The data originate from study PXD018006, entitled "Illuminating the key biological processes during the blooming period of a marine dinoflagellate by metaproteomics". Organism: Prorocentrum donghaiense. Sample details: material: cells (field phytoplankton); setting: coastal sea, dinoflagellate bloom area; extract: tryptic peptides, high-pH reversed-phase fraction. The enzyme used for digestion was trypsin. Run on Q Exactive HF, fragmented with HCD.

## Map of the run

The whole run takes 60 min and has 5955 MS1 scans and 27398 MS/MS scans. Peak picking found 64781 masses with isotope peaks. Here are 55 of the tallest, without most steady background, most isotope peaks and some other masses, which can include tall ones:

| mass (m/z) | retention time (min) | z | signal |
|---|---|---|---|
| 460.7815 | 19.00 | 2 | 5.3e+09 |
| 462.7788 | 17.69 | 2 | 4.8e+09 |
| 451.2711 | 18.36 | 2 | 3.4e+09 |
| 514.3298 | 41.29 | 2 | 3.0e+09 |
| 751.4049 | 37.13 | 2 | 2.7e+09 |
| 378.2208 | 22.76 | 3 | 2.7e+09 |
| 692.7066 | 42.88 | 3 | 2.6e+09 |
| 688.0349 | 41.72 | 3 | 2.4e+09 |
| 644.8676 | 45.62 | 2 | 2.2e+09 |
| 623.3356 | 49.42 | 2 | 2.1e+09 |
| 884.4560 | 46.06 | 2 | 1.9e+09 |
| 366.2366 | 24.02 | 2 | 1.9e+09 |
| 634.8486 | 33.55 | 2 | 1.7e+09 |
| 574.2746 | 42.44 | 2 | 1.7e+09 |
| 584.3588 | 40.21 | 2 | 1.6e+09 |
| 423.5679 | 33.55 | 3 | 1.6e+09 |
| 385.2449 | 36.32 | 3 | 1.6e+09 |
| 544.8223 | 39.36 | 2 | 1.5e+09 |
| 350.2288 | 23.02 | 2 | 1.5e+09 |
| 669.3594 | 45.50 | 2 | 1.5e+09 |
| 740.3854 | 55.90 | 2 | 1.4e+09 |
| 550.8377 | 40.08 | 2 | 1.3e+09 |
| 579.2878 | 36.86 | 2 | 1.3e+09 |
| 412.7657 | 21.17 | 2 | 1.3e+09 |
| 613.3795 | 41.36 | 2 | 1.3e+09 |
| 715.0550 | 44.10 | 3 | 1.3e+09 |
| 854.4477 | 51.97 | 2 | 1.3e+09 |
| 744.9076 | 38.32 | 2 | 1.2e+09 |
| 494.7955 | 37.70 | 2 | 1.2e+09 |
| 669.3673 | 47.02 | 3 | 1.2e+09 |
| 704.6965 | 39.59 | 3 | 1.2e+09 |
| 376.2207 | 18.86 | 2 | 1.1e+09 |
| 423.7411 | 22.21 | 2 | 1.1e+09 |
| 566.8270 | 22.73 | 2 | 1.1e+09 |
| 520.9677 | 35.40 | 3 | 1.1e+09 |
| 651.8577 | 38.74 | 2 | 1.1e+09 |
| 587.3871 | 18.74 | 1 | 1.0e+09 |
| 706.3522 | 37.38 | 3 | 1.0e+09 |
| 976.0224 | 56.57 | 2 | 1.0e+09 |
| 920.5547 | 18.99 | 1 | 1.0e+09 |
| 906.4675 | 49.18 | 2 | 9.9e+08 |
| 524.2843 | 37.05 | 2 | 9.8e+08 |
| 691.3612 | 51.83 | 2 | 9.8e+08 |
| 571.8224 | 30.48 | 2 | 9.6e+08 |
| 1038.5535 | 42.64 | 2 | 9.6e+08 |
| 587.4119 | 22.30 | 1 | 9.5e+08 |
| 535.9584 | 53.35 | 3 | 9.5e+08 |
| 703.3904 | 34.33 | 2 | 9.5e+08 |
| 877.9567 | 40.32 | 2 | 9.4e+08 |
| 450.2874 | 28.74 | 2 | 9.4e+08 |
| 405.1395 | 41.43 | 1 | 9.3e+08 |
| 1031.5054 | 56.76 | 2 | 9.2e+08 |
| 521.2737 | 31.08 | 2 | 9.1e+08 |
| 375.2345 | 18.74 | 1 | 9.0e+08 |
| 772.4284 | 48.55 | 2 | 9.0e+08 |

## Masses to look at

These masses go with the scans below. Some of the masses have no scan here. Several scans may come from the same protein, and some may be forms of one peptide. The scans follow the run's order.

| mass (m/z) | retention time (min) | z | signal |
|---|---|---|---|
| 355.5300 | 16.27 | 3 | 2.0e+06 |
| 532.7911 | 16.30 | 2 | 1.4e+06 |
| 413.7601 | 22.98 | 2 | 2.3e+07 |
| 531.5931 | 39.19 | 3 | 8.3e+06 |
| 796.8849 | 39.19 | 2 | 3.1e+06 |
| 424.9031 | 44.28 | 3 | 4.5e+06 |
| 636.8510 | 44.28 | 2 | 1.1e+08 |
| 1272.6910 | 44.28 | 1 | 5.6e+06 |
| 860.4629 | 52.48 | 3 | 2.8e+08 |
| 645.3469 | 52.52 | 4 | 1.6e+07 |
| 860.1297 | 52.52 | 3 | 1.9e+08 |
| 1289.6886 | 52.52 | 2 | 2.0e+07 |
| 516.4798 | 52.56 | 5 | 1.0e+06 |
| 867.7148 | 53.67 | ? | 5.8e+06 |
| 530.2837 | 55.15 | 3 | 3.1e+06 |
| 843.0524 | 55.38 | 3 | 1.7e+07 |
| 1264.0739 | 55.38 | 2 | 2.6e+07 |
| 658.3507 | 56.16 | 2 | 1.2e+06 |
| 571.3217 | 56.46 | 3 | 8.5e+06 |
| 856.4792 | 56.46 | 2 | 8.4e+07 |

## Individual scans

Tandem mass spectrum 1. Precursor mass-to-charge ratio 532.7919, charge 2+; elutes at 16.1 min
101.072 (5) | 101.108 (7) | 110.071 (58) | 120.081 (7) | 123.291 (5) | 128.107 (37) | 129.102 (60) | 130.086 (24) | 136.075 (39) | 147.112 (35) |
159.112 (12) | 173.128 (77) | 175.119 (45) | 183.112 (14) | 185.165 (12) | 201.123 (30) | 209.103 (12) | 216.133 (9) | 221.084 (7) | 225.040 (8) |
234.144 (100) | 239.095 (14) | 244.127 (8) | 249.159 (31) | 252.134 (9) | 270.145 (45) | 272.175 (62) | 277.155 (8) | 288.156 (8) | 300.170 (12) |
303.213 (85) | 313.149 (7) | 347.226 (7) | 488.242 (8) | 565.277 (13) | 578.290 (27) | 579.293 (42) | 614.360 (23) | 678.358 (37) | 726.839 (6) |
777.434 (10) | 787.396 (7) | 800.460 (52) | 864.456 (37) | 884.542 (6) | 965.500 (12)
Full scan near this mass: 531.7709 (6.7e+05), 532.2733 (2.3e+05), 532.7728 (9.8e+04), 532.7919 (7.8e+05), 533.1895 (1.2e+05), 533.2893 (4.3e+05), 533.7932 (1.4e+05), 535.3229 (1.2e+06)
Possible identities:
#1 VTSVLM(ox)DKR 99%
Source protein: Alanine--tRNA ligase (PCOR1329_LOCUS26152, A0ABN9S382, Prorocentrum cordatum)
Peaks accounted for: 303.213 (y2); 173.128 (a2); 800.460 (y7-CH4SO); 175.119 (y1); 270.145 (b3-H2O); 678.358 (y5); 864.456 (y7); 201.123 (b2); 614.360 (y5-CH4SO); 183.112 (b2-H2O); 565.277 (y4); 965.500 (y8); 777.434 (y6); 288.156 (b3); 101.108 (K immonium)

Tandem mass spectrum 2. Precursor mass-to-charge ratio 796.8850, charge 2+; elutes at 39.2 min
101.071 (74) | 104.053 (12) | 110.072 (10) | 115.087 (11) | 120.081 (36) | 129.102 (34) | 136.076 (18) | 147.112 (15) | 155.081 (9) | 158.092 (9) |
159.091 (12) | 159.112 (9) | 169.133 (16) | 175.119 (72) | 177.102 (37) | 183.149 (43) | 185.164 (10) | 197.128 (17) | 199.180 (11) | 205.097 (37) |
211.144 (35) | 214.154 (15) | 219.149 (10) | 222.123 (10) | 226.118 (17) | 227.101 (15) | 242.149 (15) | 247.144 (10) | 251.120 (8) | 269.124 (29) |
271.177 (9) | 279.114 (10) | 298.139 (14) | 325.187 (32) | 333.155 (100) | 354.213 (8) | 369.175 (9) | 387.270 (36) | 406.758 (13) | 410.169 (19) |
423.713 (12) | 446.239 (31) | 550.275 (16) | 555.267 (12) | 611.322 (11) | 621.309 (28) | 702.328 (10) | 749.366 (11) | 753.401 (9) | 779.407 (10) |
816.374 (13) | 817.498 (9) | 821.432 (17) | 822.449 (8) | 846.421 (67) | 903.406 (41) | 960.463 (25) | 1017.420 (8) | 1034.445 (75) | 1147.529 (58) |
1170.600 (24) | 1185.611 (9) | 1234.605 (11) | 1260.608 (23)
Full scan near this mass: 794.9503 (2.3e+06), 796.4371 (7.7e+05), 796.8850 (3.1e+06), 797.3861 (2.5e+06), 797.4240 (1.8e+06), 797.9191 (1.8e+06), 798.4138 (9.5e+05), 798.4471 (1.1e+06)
Possible identities:
#1 GFQIIMSNFNHER 99%
Source protein: Cytochrome b5 heme-binding domain-containing protein (PCOR1329_LOCUS4432, A0ABN9PV30, Prorocentrum cordatum)
Peaks accounted for: 333.155 (b3); 1034.445 (y8); 101.071 (Q immonium); 175.119 (y1); 1147.529 (y9); 903.406 (y7); 177.102 (a2); 205.097 (b2); 120.081 (F immonium); 446.239 (b4); 1260.608 (y10); 214.154 (QI-CO internal); 242.149 (QI internal); 816.374 (y6); 104.053 (M immonium); 555.267 (y4); 110.072 (H immonium); 702.328 (y5); 158.092 (y1-NH3); 1017.420 (y8-NH3)

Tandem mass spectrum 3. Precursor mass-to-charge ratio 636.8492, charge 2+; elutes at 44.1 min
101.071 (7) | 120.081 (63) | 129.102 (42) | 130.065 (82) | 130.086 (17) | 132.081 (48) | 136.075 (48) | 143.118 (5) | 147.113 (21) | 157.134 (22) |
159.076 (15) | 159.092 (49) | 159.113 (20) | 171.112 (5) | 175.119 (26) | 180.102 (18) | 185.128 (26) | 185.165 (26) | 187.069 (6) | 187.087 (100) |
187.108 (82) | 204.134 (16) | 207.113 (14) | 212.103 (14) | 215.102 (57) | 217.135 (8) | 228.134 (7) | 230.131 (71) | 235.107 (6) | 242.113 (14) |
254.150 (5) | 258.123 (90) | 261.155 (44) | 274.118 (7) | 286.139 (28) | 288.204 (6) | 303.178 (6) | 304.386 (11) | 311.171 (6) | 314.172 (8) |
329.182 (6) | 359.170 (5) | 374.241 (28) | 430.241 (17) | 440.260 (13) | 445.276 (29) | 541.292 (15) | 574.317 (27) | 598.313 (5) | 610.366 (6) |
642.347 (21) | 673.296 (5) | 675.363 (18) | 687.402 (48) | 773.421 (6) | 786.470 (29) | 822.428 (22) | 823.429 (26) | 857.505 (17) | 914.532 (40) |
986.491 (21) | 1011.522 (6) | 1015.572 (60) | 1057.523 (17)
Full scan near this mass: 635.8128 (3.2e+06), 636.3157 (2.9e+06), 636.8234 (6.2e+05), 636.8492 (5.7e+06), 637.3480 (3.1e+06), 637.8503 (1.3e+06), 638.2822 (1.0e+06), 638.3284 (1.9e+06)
Possible identities:
#1 AWTGAVLEAIGGK 99%
Source protein: Alanine--tRNA ligase (PCOR1329_LOCUS26152, A0ABN9S382, Prorocentrum cordatum)
Peaks accounted for: 258.123 (b2); 187.108 (y2-NH3); 230.131 (a2); 1015.572 (y11); 159.092 (W immonium); 687.402 (y7); 261.155 (y3); 129.102 (y1-H2O); 914.532 (y10); 445.276 (y5); 786.470 (y8); 374.241 (y4); 574.317 (y6); 185.128 (AI internal); 157.134 (AI-CO internal); 147.113 (y1); 857.505 (y9); 130.086 (y1-NH3); 204.134 (y2); 159.076 (TG internal); 314.172 (LEA internal); 228.134 (GAV internal); 329.182 (TGAV internal); 143.118 (AV-CO internal); 359.170 (b3); 171.112 (AV internal)

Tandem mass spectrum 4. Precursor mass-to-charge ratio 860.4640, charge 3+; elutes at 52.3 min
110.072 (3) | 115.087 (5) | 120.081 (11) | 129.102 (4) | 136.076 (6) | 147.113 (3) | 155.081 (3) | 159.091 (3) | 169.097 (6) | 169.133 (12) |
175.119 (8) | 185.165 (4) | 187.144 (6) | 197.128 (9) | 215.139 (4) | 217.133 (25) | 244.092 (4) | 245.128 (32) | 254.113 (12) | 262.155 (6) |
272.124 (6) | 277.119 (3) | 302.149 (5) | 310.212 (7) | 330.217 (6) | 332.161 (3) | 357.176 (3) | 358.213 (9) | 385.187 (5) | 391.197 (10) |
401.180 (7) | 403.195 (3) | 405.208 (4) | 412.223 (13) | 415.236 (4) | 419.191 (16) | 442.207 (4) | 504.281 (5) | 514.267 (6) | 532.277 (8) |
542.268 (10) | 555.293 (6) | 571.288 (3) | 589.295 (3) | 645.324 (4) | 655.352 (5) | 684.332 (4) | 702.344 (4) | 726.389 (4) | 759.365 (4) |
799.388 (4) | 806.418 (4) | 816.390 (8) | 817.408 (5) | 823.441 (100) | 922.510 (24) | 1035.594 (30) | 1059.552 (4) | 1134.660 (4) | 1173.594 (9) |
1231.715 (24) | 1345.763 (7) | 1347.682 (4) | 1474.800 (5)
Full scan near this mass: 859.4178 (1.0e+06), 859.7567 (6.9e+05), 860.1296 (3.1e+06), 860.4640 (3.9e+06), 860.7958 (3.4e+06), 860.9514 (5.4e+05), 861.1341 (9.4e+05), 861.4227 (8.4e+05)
Possible identities:
#1 SSPFIGPFGTIENPVLVPAIHTER isolated at M+1 99%
Source protein: Cytochrome c oxidase subunit 5B, mitochondrial (PCOR1329_LOCUS35788, A0ABN9T5J3, Prorocentrum cordatum)
Peaks accounted for: 823.441 (y7); 245.128 (PF internal); 1035.594 (y9); 217.133 (PF-CO internal); 1231.715 (y11); 922.510 (y8); 419.191 (b4); 412.223 (y7^2); 169.133 (PV-CO internal); 254.113 (b3-H2O); 120.081 (F immonium); 542.268 (y4); 391.197 (a4); 358.213 (PFI internal); 197.128 (PV internal); 175.119 (y1); 532.277 (b5); 310.212 (PVL internal); 1345.763 (y12); 401.180 (b4-H2O); 514.267 (b5-H2O); 187.144 (TI-CO internal); 169.097 (PA internal); 272.124 (b3); 302.149 (GPF internal); 1474.800 (y13); 504.281 (a5); 655.352 (y5); 1134.660 (y10); 405.208 (y3); 215.139 (TI internal); 415.236 (PFIG internal); 726.389 (y6); 806.418 (y7-NH3); 645.324 (PFGTIE internal); 244.092 (EN internal); 332.161 (SPF internal); 403.195 (PFGT internal); 155.081 (GP internal); 571.288 (b6-H2O); 110.072 (H immonium); 357.176 (IEN internal); 589.295 (b6)

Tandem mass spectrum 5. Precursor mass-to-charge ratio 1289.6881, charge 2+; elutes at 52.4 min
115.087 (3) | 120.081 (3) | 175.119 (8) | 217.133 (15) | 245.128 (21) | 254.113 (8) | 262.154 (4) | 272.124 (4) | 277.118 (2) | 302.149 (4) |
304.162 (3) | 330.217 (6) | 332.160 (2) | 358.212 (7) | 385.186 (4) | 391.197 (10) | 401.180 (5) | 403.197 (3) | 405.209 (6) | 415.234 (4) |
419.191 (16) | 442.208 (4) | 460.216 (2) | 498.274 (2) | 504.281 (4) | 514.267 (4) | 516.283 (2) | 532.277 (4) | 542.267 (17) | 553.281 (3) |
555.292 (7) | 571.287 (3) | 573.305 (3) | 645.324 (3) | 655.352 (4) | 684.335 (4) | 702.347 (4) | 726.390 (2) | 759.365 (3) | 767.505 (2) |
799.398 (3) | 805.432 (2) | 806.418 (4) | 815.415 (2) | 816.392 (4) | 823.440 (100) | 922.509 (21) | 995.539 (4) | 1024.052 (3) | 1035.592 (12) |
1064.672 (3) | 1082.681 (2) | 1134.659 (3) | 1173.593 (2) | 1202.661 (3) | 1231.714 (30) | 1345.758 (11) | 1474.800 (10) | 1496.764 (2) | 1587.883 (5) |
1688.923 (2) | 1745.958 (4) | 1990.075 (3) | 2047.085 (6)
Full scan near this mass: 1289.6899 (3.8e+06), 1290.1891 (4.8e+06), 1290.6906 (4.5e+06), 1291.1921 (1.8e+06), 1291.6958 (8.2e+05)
Possible identities:
#1 SSPFIGPFGTIENPVLVPAIHTER 99%
Source protein: Cytochrome c oxidase subunit 5B, mitochondrial (PCOR1329_LOCUS35788, A0ABN9T5J3, Prorocentrum cordatum)
Peaks accounted for: 823.440 (y7); 1231.714 (y11); 245.128 (PF internal); 922.509 (y8); 542.267 (y4); 419.191 (b4); 217.133 (PF-CO internal); 1035.592 (y9); 1345.758 (y12); 1474.800 (y13); 391.197 (a4); 254.113 (b3-H2O); 175.119 (y1); 358.212 (PFI internal); 405.209 (y3); 2047.085 (y19); 401.180 (b4-H2O); 1587.883 (y14); 514.267 (b5-H2O); 655.352 (y5); 272.124 (b3); 415.234 (PFIG internal); 302.149 (GPF internal); 995.539 (y18^2); 1745.958 (y16); 532.277 (b5); 806.418 (y7-NH3); 504.281 (a5); 1202.661 (y22^2); 645.324 (PFGTIE internal); 1024.052 (y19^2); 571.287 (b6-H2O); 403.197 (PFGT internal); 1990.075 (y18); 120.081 (F immonium); 1134.659 (y10); 304.162 (y2); 726.390 (y6); 332.160 (SPF internal); 516.283 (PFGTI internal); 1688.923 (y15); 805.432 (y7-H2O); 815.415 (b8-H2O)

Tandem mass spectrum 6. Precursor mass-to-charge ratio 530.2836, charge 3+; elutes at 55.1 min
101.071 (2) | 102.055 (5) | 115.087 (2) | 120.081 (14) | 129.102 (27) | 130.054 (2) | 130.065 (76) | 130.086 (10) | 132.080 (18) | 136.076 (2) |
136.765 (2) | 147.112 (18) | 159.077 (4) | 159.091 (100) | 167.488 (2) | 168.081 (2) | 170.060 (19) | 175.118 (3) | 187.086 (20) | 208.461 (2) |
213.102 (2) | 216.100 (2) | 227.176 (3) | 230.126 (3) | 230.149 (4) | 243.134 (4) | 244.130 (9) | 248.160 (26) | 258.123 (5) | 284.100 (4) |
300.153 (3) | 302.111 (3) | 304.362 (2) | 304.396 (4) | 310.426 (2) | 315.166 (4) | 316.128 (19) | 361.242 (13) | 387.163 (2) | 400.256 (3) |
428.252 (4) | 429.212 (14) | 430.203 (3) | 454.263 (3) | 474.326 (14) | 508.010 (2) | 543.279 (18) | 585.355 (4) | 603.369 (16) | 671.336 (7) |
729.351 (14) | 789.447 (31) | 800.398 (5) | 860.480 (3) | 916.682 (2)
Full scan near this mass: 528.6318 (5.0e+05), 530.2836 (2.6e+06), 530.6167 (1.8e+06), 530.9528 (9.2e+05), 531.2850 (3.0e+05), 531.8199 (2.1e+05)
Possible identities:
#1 KDAIDWAWELLTK 99%
Source protein: Alanine--tRNA ligase (PCOR1329_LOCUS26152, A0ABN9S382, Prorocentrum cordatum)
Peaks accounted for: 159.091 (W immonium); 789.447 (y6); 129.102 (y1-H2O); 248.160 (y2); 316.128 (WE internal); 147.112 (y1); 543.279 (b5); 603.369 (y5); 474.326 (y4); 429.212 (WEL internal); 729.351 (b6); 361.242 (y3); 130.086 (y1-NH3); 244.130 (b2); 671.336 (b11^2); 258.123 (WA internal); 102.055 (E immonium); 800.398 (b7); 428.252 (b4); 243.134 (EL internal); 315.166 (b3); 230.149 (y2-H2O); 585.355 (y5-H2O); 400.256 (a4); 227.176 (LL internal); 230.126 (WA-CO internal); 300.153 (DAI internal); 302.111 (DW internal); 860.480 (y7); 387.163 (AWE internal)

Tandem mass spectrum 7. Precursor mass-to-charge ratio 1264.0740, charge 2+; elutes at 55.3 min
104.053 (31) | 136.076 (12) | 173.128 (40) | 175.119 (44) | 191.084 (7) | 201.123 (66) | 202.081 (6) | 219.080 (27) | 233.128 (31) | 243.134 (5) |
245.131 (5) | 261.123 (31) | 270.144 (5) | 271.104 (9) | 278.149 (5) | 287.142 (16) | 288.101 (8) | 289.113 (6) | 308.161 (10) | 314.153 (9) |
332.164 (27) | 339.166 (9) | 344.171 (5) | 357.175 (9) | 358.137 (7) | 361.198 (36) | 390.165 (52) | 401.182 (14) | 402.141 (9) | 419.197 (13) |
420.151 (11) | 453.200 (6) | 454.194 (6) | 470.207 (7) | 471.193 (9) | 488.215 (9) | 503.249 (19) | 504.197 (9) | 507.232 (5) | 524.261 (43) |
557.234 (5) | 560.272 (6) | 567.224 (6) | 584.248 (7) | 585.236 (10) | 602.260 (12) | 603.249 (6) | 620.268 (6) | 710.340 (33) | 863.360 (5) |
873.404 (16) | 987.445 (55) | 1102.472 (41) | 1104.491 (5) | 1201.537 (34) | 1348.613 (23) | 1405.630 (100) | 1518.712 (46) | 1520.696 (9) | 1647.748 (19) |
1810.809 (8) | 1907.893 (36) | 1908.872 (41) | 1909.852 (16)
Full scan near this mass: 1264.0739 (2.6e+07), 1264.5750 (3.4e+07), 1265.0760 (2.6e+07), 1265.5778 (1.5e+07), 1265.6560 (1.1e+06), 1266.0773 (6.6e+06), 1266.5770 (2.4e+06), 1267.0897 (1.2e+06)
Possible identities:
#1 SLMSSNPYELGFVDNYWYWR 99%
Source protein: Cytochrome c oxidase subunit 5B, mitochondrial (PCOR1329_LOCUS35788, A0ABN9T5J3, Prorocentrum cordatum)
Peaks accounted for: 1405.630 (y10); 201.123 (b2); 987.445 (y6); 390.165 (PYE internal); 1518.712 (y11); 175.119 (y1); 524.261 (y3); 1102.472 (y7); 173.128 (a2); 361.198 (y2); 1201.537 (y8); 710.340 (y4); 104.053 (M immonium); 233.128 (PY-CO internal); 261.123 (PY internal); 219.080 (MS internal); 332.164 (b3); 1348.613 (y9); 503.249 (PYEL internal); 1647.748 (y12); 873.404 (y5); 401.182 (b4-H2O); 419.197 (b4); 136.076 (Y immonium); 602.260 (b6-H2O); 420.151 (MSSN internal); 488.215 (b5-H2O); 271.104 (SSN-H2O internal); 314.153 (b3-H2O); 1810.809 (y13); 191.084 (MS-CO internal); 603.249 (b6-NH3); 289.113 (SSN internal); 620.268 (b6); 560.272 (PYELG internal); 202.081 (SN internal); 243.134 (EL internal); 344.171 (y2-NH3); 507.232 (y3-NH3); 245.131 (LM internal); 863.360 (b8-NH3)

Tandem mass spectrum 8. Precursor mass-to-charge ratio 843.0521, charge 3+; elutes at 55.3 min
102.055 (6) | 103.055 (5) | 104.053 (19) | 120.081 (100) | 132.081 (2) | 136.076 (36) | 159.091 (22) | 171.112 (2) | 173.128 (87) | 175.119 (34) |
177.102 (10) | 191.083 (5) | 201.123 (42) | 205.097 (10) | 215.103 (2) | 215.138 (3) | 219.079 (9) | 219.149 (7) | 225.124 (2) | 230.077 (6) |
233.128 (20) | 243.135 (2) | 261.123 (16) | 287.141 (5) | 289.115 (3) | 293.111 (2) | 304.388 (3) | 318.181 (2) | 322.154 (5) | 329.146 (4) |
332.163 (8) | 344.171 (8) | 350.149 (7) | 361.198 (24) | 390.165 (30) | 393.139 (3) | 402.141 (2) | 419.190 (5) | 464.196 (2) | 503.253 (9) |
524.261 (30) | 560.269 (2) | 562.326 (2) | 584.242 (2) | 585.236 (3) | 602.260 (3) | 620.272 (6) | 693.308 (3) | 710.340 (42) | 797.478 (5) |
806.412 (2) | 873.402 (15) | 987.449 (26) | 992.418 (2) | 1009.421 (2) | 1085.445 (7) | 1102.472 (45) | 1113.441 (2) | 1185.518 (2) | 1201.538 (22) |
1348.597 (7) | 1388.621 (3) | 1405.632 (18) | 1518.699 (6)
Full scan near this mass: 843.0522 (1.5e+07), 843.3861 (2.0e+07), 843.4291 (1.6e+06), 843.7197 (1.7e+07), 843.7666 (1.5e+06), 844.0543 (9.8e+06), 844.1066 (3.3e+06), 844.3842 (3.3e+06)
The same neutral mass as scan 7, in a different charge state and at about the same time. The peaks in common include that scan's y4, y5, y6, y7, y8, y9, y10 and y11.
Possible identities:
#1 SLMSSNPYELGFVDNYWYWR 99%
Source protein: Cytochrome c oxidase subunit 5B, mitochondrial (PCOR1329_LOCUS35788, A0ABN9T5J3, Prorocentrum cordatum)
Peaks accounted for: 120.081 (F immonium); 173.128 (a2); 1102.472 (y7); 201.123 (b2); 710.340 (y4); 136.076 (Y immonium); 175.119 (y1); 524.261 (y3); 390.165 (PYE internal); 987.449 (y6); 361.198 (y2); 159.091 (W immonium); 1201.538 (y8); 233.128 (PY-CO internal); 104.053 (M immonium); 1405.632 (y10); 261.123 (PY internal); 873.402 (y5); 205.097 (GF internal); 177.102 (GF-CO internal); 503.253 (PYEL internal); 219.079 (MS internal); 344.171 (y2-NH3); 332.163 (b3); 350.149 (YW internal); 1348.597 (y9); 1085.445 (y7-NH3); 230.077 (DN internal); 1518.699 (y11); 102.055 (E immonium); 620.272 (b6); 419.190 (b4); 191.083 (MS-CO internal); 322.154 (YW-CO internal); 329.146 (VDN internal); 602.260 (b6-H2O); 215.138 (EL-CO internal); 393.139 (DNY internal); 693.308 (y4-NH3); 289.115 (SSN internal); 293.111 (YE internal); 1009.421 (b9); 215.103 (VD internal); 318.181 (LGF internal); 171.112 (LG internal); 560.269 (PYELG internal); 225.124 (EL-H2O internal); 243.135 (EL internal)

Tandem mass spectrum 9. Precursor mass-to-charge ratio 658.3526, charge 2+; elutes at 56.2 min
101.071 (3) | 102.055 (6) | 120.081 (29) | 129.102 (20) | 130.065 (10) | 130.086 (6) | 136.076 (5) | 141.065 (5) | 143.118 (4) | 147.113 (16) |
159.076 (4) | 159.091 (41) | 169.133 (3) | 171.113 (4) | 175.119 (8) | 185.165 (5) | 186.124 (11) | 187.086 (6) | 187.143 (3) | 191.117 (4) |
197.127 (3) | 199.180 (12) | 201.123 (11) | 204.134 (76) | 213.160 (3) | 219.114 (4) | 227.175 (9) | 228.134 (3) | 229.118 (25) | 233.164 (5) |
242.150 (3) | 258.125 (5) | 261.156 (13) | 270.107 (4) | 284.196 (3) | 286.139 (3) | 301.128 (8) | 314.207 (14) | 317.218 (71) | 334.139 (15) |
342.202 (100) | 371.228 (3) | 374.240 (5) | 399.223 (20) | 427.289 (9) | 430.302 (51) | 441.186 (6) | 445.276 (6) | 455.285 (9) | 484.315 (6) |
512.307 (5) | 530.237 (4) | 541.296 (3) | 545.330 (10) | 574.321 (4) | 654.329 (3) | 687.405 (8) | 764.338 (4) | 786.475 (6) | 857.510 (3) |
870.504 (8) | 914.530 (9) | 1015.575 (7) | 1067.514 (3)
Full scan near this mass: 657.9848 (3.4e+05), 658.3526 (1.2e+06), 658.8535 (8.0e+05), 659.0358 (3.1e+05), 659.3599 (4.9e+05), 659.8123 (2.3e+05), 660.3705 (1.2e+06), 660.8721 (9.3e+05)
Against scan 3, the neutral mass is about 43.01 Da heavier. Recurring here: scan 3's y4, y5, y6, y7, y8, y9, y10 and y11. Moved by the same mass: that scan's b2 to 301.128.
Possible identities:
#1 (carb)-AWTGAVLEAIGGK 90%
Source protein: Alanine--tRNA ligase (PCOR1329_LOCUS26152, A0ABN9S382, Prorocentrum cordatum)
Peaks accounted for: 342.202 (VLE internal); 204.134 (y2); 159.091 (W immonium); 129.102 (y1-H2O); 147.113 (y1); 261.156 (y3); 186.124 (y2-H2O); 914.530 (y10); 687.405 (y7); 301.128 (b2); 1015.575 (y11); 441.186 (b4-H2O); 130.086 (y1-NH3); 786.475 (y8); 102.055 (E immonium); 445.276 (y5); 374.240 (y4); 574.321 (y6); 530.237 (b5); 242.150 (AIG internal); 857.510 (y9); 284.196 (AVL internal); 228.134 (GAV internal)

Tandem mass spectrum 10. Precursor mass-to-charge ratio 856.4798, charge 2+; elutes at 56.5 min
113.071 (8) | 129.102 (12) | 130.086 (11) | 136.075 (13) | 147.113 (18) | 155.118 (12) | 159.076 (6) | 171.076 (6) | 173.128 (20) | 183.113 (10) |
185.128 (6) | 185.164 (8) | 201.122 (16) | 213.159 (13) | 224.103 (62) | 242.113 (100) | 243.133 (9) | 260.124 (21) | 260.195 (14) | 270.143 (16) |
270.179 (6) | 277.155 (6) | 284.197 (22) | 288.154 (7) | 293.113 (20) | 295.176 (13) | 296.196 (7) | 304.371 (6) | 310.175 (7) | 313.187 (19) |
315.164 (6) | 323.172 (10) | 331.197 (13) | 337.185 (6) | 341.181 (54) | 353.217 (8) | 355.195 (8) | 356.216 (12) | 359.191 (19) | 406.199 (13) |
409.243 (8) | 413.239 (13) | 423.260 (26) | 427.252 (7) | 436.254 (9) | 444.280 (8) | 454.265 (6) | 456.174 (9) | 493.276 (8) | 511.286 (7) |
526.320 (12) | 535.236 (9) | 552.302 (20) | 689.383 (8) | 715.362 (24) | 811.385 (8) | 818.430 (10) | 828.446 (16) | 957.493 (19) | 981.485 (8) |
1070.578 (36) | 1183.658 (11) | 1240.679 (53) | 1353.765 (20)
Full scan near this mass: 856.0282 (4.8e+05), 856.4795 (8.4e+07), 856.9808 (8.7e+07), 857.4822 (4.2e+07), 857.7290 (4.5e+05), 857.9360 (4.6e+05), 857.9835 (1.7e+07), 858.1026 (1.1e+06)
Possible identities:
#1 ASTVLGIIELYEYLK 99%
Source protein: Cytochrome c oxidase subunit 5B, mitochondrial (PCOR1329_LOCUS35788, A0ABN9T5J3, Prorocentrum cordatum)
Peaks accounted for: 242.113 (b3-H2O); 341.181 (b4-H2O); 1240.679 (y10); 1070.578 (y8); 423.260 (y3); 715.362 (y5); 284.197 (LGI internal); 260.124 (b3); 552.302 (y4); 173.128 (TV-CO internal); 1353.765 (y11); 293.113 (YE internal); 359.191 (b4); 957.493 (y7); 147.113 (y1); 201.122 (TV internal); 270.143 (STV-H2O internal); 828.446 (y6); 260.195 (y2); 213.159 (VL internal); 331.197 (a4); 413.239 (GIIE internal); 406.199 (ELY internal); 136.075 (Y immonium); 356.216 (IIE internal); 129.102 (y1-H2O); 1183.658 (y9); 130.086 (y1-NH3); 183.113 (TV-H2O internal); 243.133 (IE internal); 535.236 (ELYE internal); 456.174 (YEY internal); 185.164 (VL-CO internal); 511.286 (b6-H2O); 288.154 (STV internal); 454.265 (b5-H2O); 270.179 (VLG internal); 277.155 (LY internal); 159.076 (b2)

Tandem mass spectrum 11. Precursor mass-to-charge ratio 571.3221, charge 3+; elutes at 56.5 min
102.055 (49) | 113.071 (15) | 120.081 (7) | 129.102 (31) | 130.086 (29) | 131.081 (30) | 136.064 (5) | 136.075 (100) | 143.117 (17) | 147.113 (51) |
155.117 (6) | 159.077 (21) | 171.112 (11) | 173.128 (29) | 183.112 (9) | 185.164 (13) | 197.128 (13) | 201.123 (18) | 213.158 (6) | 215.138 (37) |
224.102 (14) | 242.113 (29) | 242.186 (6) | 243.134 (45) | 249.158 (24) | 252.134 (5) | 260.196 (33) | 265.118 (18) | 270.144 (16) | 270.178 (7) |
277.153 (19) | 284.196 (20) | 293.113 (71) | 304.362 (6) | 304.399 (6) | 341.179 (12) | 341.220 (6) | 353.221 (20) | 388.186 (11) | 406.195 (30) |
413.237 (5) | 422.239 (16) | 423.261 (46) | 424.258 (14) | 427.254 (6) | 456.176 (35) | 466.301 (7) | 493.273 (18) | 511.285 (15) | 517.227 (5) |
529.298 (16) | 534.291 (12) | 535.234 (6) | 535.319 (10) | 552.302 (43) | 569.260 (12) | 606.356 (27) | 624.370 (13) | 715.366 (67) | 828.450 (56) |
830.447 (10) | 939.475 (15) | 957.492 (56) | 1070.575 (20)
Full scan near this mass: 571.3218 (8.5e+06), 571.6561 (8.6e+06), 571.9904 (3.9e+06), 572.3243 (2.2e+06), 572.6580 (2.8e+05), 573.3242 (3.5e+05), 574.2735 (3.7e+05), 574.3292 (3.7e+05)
The same neutral mass as scan 10, at another charge and at about the same time. The peaks in common include scan 10's y1, y2, y3, y4, y5, y6, y7 and y8.
Possible identities:
#1 ASTVLGIIELYEYLK 99%
Source protein: Cytochrome c oxidase subunit 5B, mitochondrial (PCOR1329_LOCUS35788, A0ABN9T5J3, Prorocentrum cordatum)
Peaks accounted for: 136.075 (Y immonium); 293.113 (YE internal); 715.366 (y5); 957.492 (y7); 828.450 (y6); 147.113 (y1); 102.055 (E immonium); 423.261 (y3); 243.134 (IE internal); 552.302 (y4); 215.138 (IE-CO internal); 456.176 (YEY internal); 260.196 (y2); 129.102 (y1-H2O); 131.081 (a2); 406.195 (ELY internal); 130.086 (y1-NH3); 173.128 (TV-CO internal); 242.113 (b3-H2O); 249.158 (LY-CO internal); 159.077 (b2); 1070.575 (y8); 284.196 (LGI internal); 277.153 (LY internal); 265.118 (YE-CO internal); 201.123 (TV internal); 143.117 (LG-CO internal); 529.298 (b6); 511.285 (b6-H2O); 939.475 (y7-H2O); 185.164 (VL-CO internal); 624.370 (b7-H2O); 534.291 (y4-H2O); 341.179 (b4-H2O); 569.260 (LYEY internal); 388.186 (ELY-H2O internal); 171.112 (LG internal); 183.112 (TV-H2O internal); 242.186 (y2-H2O); 213.158 (VL internal); 413.237 (GIIE internal)

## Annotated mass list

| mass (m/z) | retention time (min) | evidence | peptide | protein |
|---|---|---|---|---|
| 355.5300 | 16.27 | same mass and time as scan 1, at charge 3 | VTSVLM(ox)DKR | Alanine--tRNA ligase (A0ABN9S382) |
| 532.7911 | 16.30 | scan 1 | VTSVLM(ox)DKR | Alanine--tRNA ligase (A0ABN9S382) |
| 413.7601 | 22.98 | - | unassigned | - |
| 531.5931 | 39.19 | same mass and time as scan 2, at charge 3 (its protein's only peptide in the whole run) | GFQIIMSNFNHER | Cytochrome b5 heme-binding domain-containing protein (A0ABN9PV30) (rests on one peptide) |
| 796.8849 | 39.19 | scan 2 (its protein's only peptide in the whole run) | GFQIIMSNFNHER | Cytochrome b5 heme-binding domain-containing protein (A0ABN9PV30) (rests on one peptide) |
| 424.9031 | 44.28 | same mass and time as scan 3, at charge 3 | AWTGAVLEAIGGK | Alanine--tRNA ligase (A0ABN9S382) |
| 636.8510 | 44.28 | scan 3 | AWTGAVLEAIGGK | Alanine--tRNA ligase (A0ABN9S382) |
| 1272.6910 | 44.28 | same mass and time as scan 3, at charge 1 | AWTGAVLEAIGGK | Alanine--tRNA ligase (A0ABN9S382) |
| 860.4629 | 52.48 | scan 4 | SSPFIGPFGTIENPVLVPAIHTER isolated at M+1 | Cytochrome c oxidase subunit 5B, mitochondrial (A0ABN9T5J3) |
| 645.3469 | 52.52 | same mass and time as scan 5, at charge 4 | SSPFIGPFGTIENPVLVPAIHTER | Cytochrome c oxidase subunit 5B, mitochondrial (A0ABN9T5J3) |
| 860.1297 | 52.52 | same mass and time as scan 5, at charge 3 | SSPFIGPFGTIENPVLVPAIHTER | Cytochrome c oxidase subunit 5B, mitochondrial (A0ABN9T5J3) |
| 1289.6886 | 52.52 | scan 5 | SSPFIGPFGTIENPVLVPAIHTER | Cytochrome c oxidase subunit 5B, mitochondrial (A0ABN9T5J3) |
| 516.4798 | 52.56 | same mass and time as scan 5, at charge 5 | SSPFIGPFGTIENPVLVPAIHTER | Cytochrome c oxidase subunit 5B, mitochondrial (A0ABN9T5J3) |
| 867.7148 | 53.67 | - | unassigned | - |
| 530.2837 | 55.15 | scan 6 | KDAIDWAWELLTK | Alanine--tRNA ligase (A0ABN9S382) |
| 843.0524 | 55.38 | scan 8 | SLMSSNPYELGFVDNYWYWR | Cytochrome c oxidase subunit 5B, mitochondrial (A0ABN9T5J3) |
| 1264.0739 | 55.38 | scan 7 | SLMSSNPYELGFVDNYWYWR | Cytochrome c oxidase subunit 5B, mitochondrial (A0ABN9T5J3) |
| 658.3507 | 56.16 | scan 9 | (carb)-AWTGAVLEAIGGK | Alanine--tRNA ligase (A0ABN9S382) |
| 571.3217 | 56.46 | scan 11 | ASTVLGIIELYEYLK | Cytochrome c oxidase subunit 5B, mitochondrial (A0ABN9T5J3) |
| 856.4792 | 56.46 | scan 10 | ASTVLGIIELYEYLK | Cytochrome c oxidase subunit 5B, mitochondrial (A0ABN9T5J3) |

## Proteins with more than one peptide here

- Scans 1, 3, 6 and 9: 3 peptides of Alanine--tRNA ligase (PCOR1329_LOCUS26152, A0ABN9S382, Prorocentrum cordatum). These scans cover residues 154-166, 289-297 and 950-962 of its 1208 residues.
- Scans 4, 5, 7, 8, 10 and 11: 3 peptides of Cytochrome c oxidase subunit 5B, mitochondrial (PCOR1329_LOCUS35788, A0ABN9T5J3, Prorocentrum cordatum). These scans cover residues 65-84 and 118-156 of its 720 residues.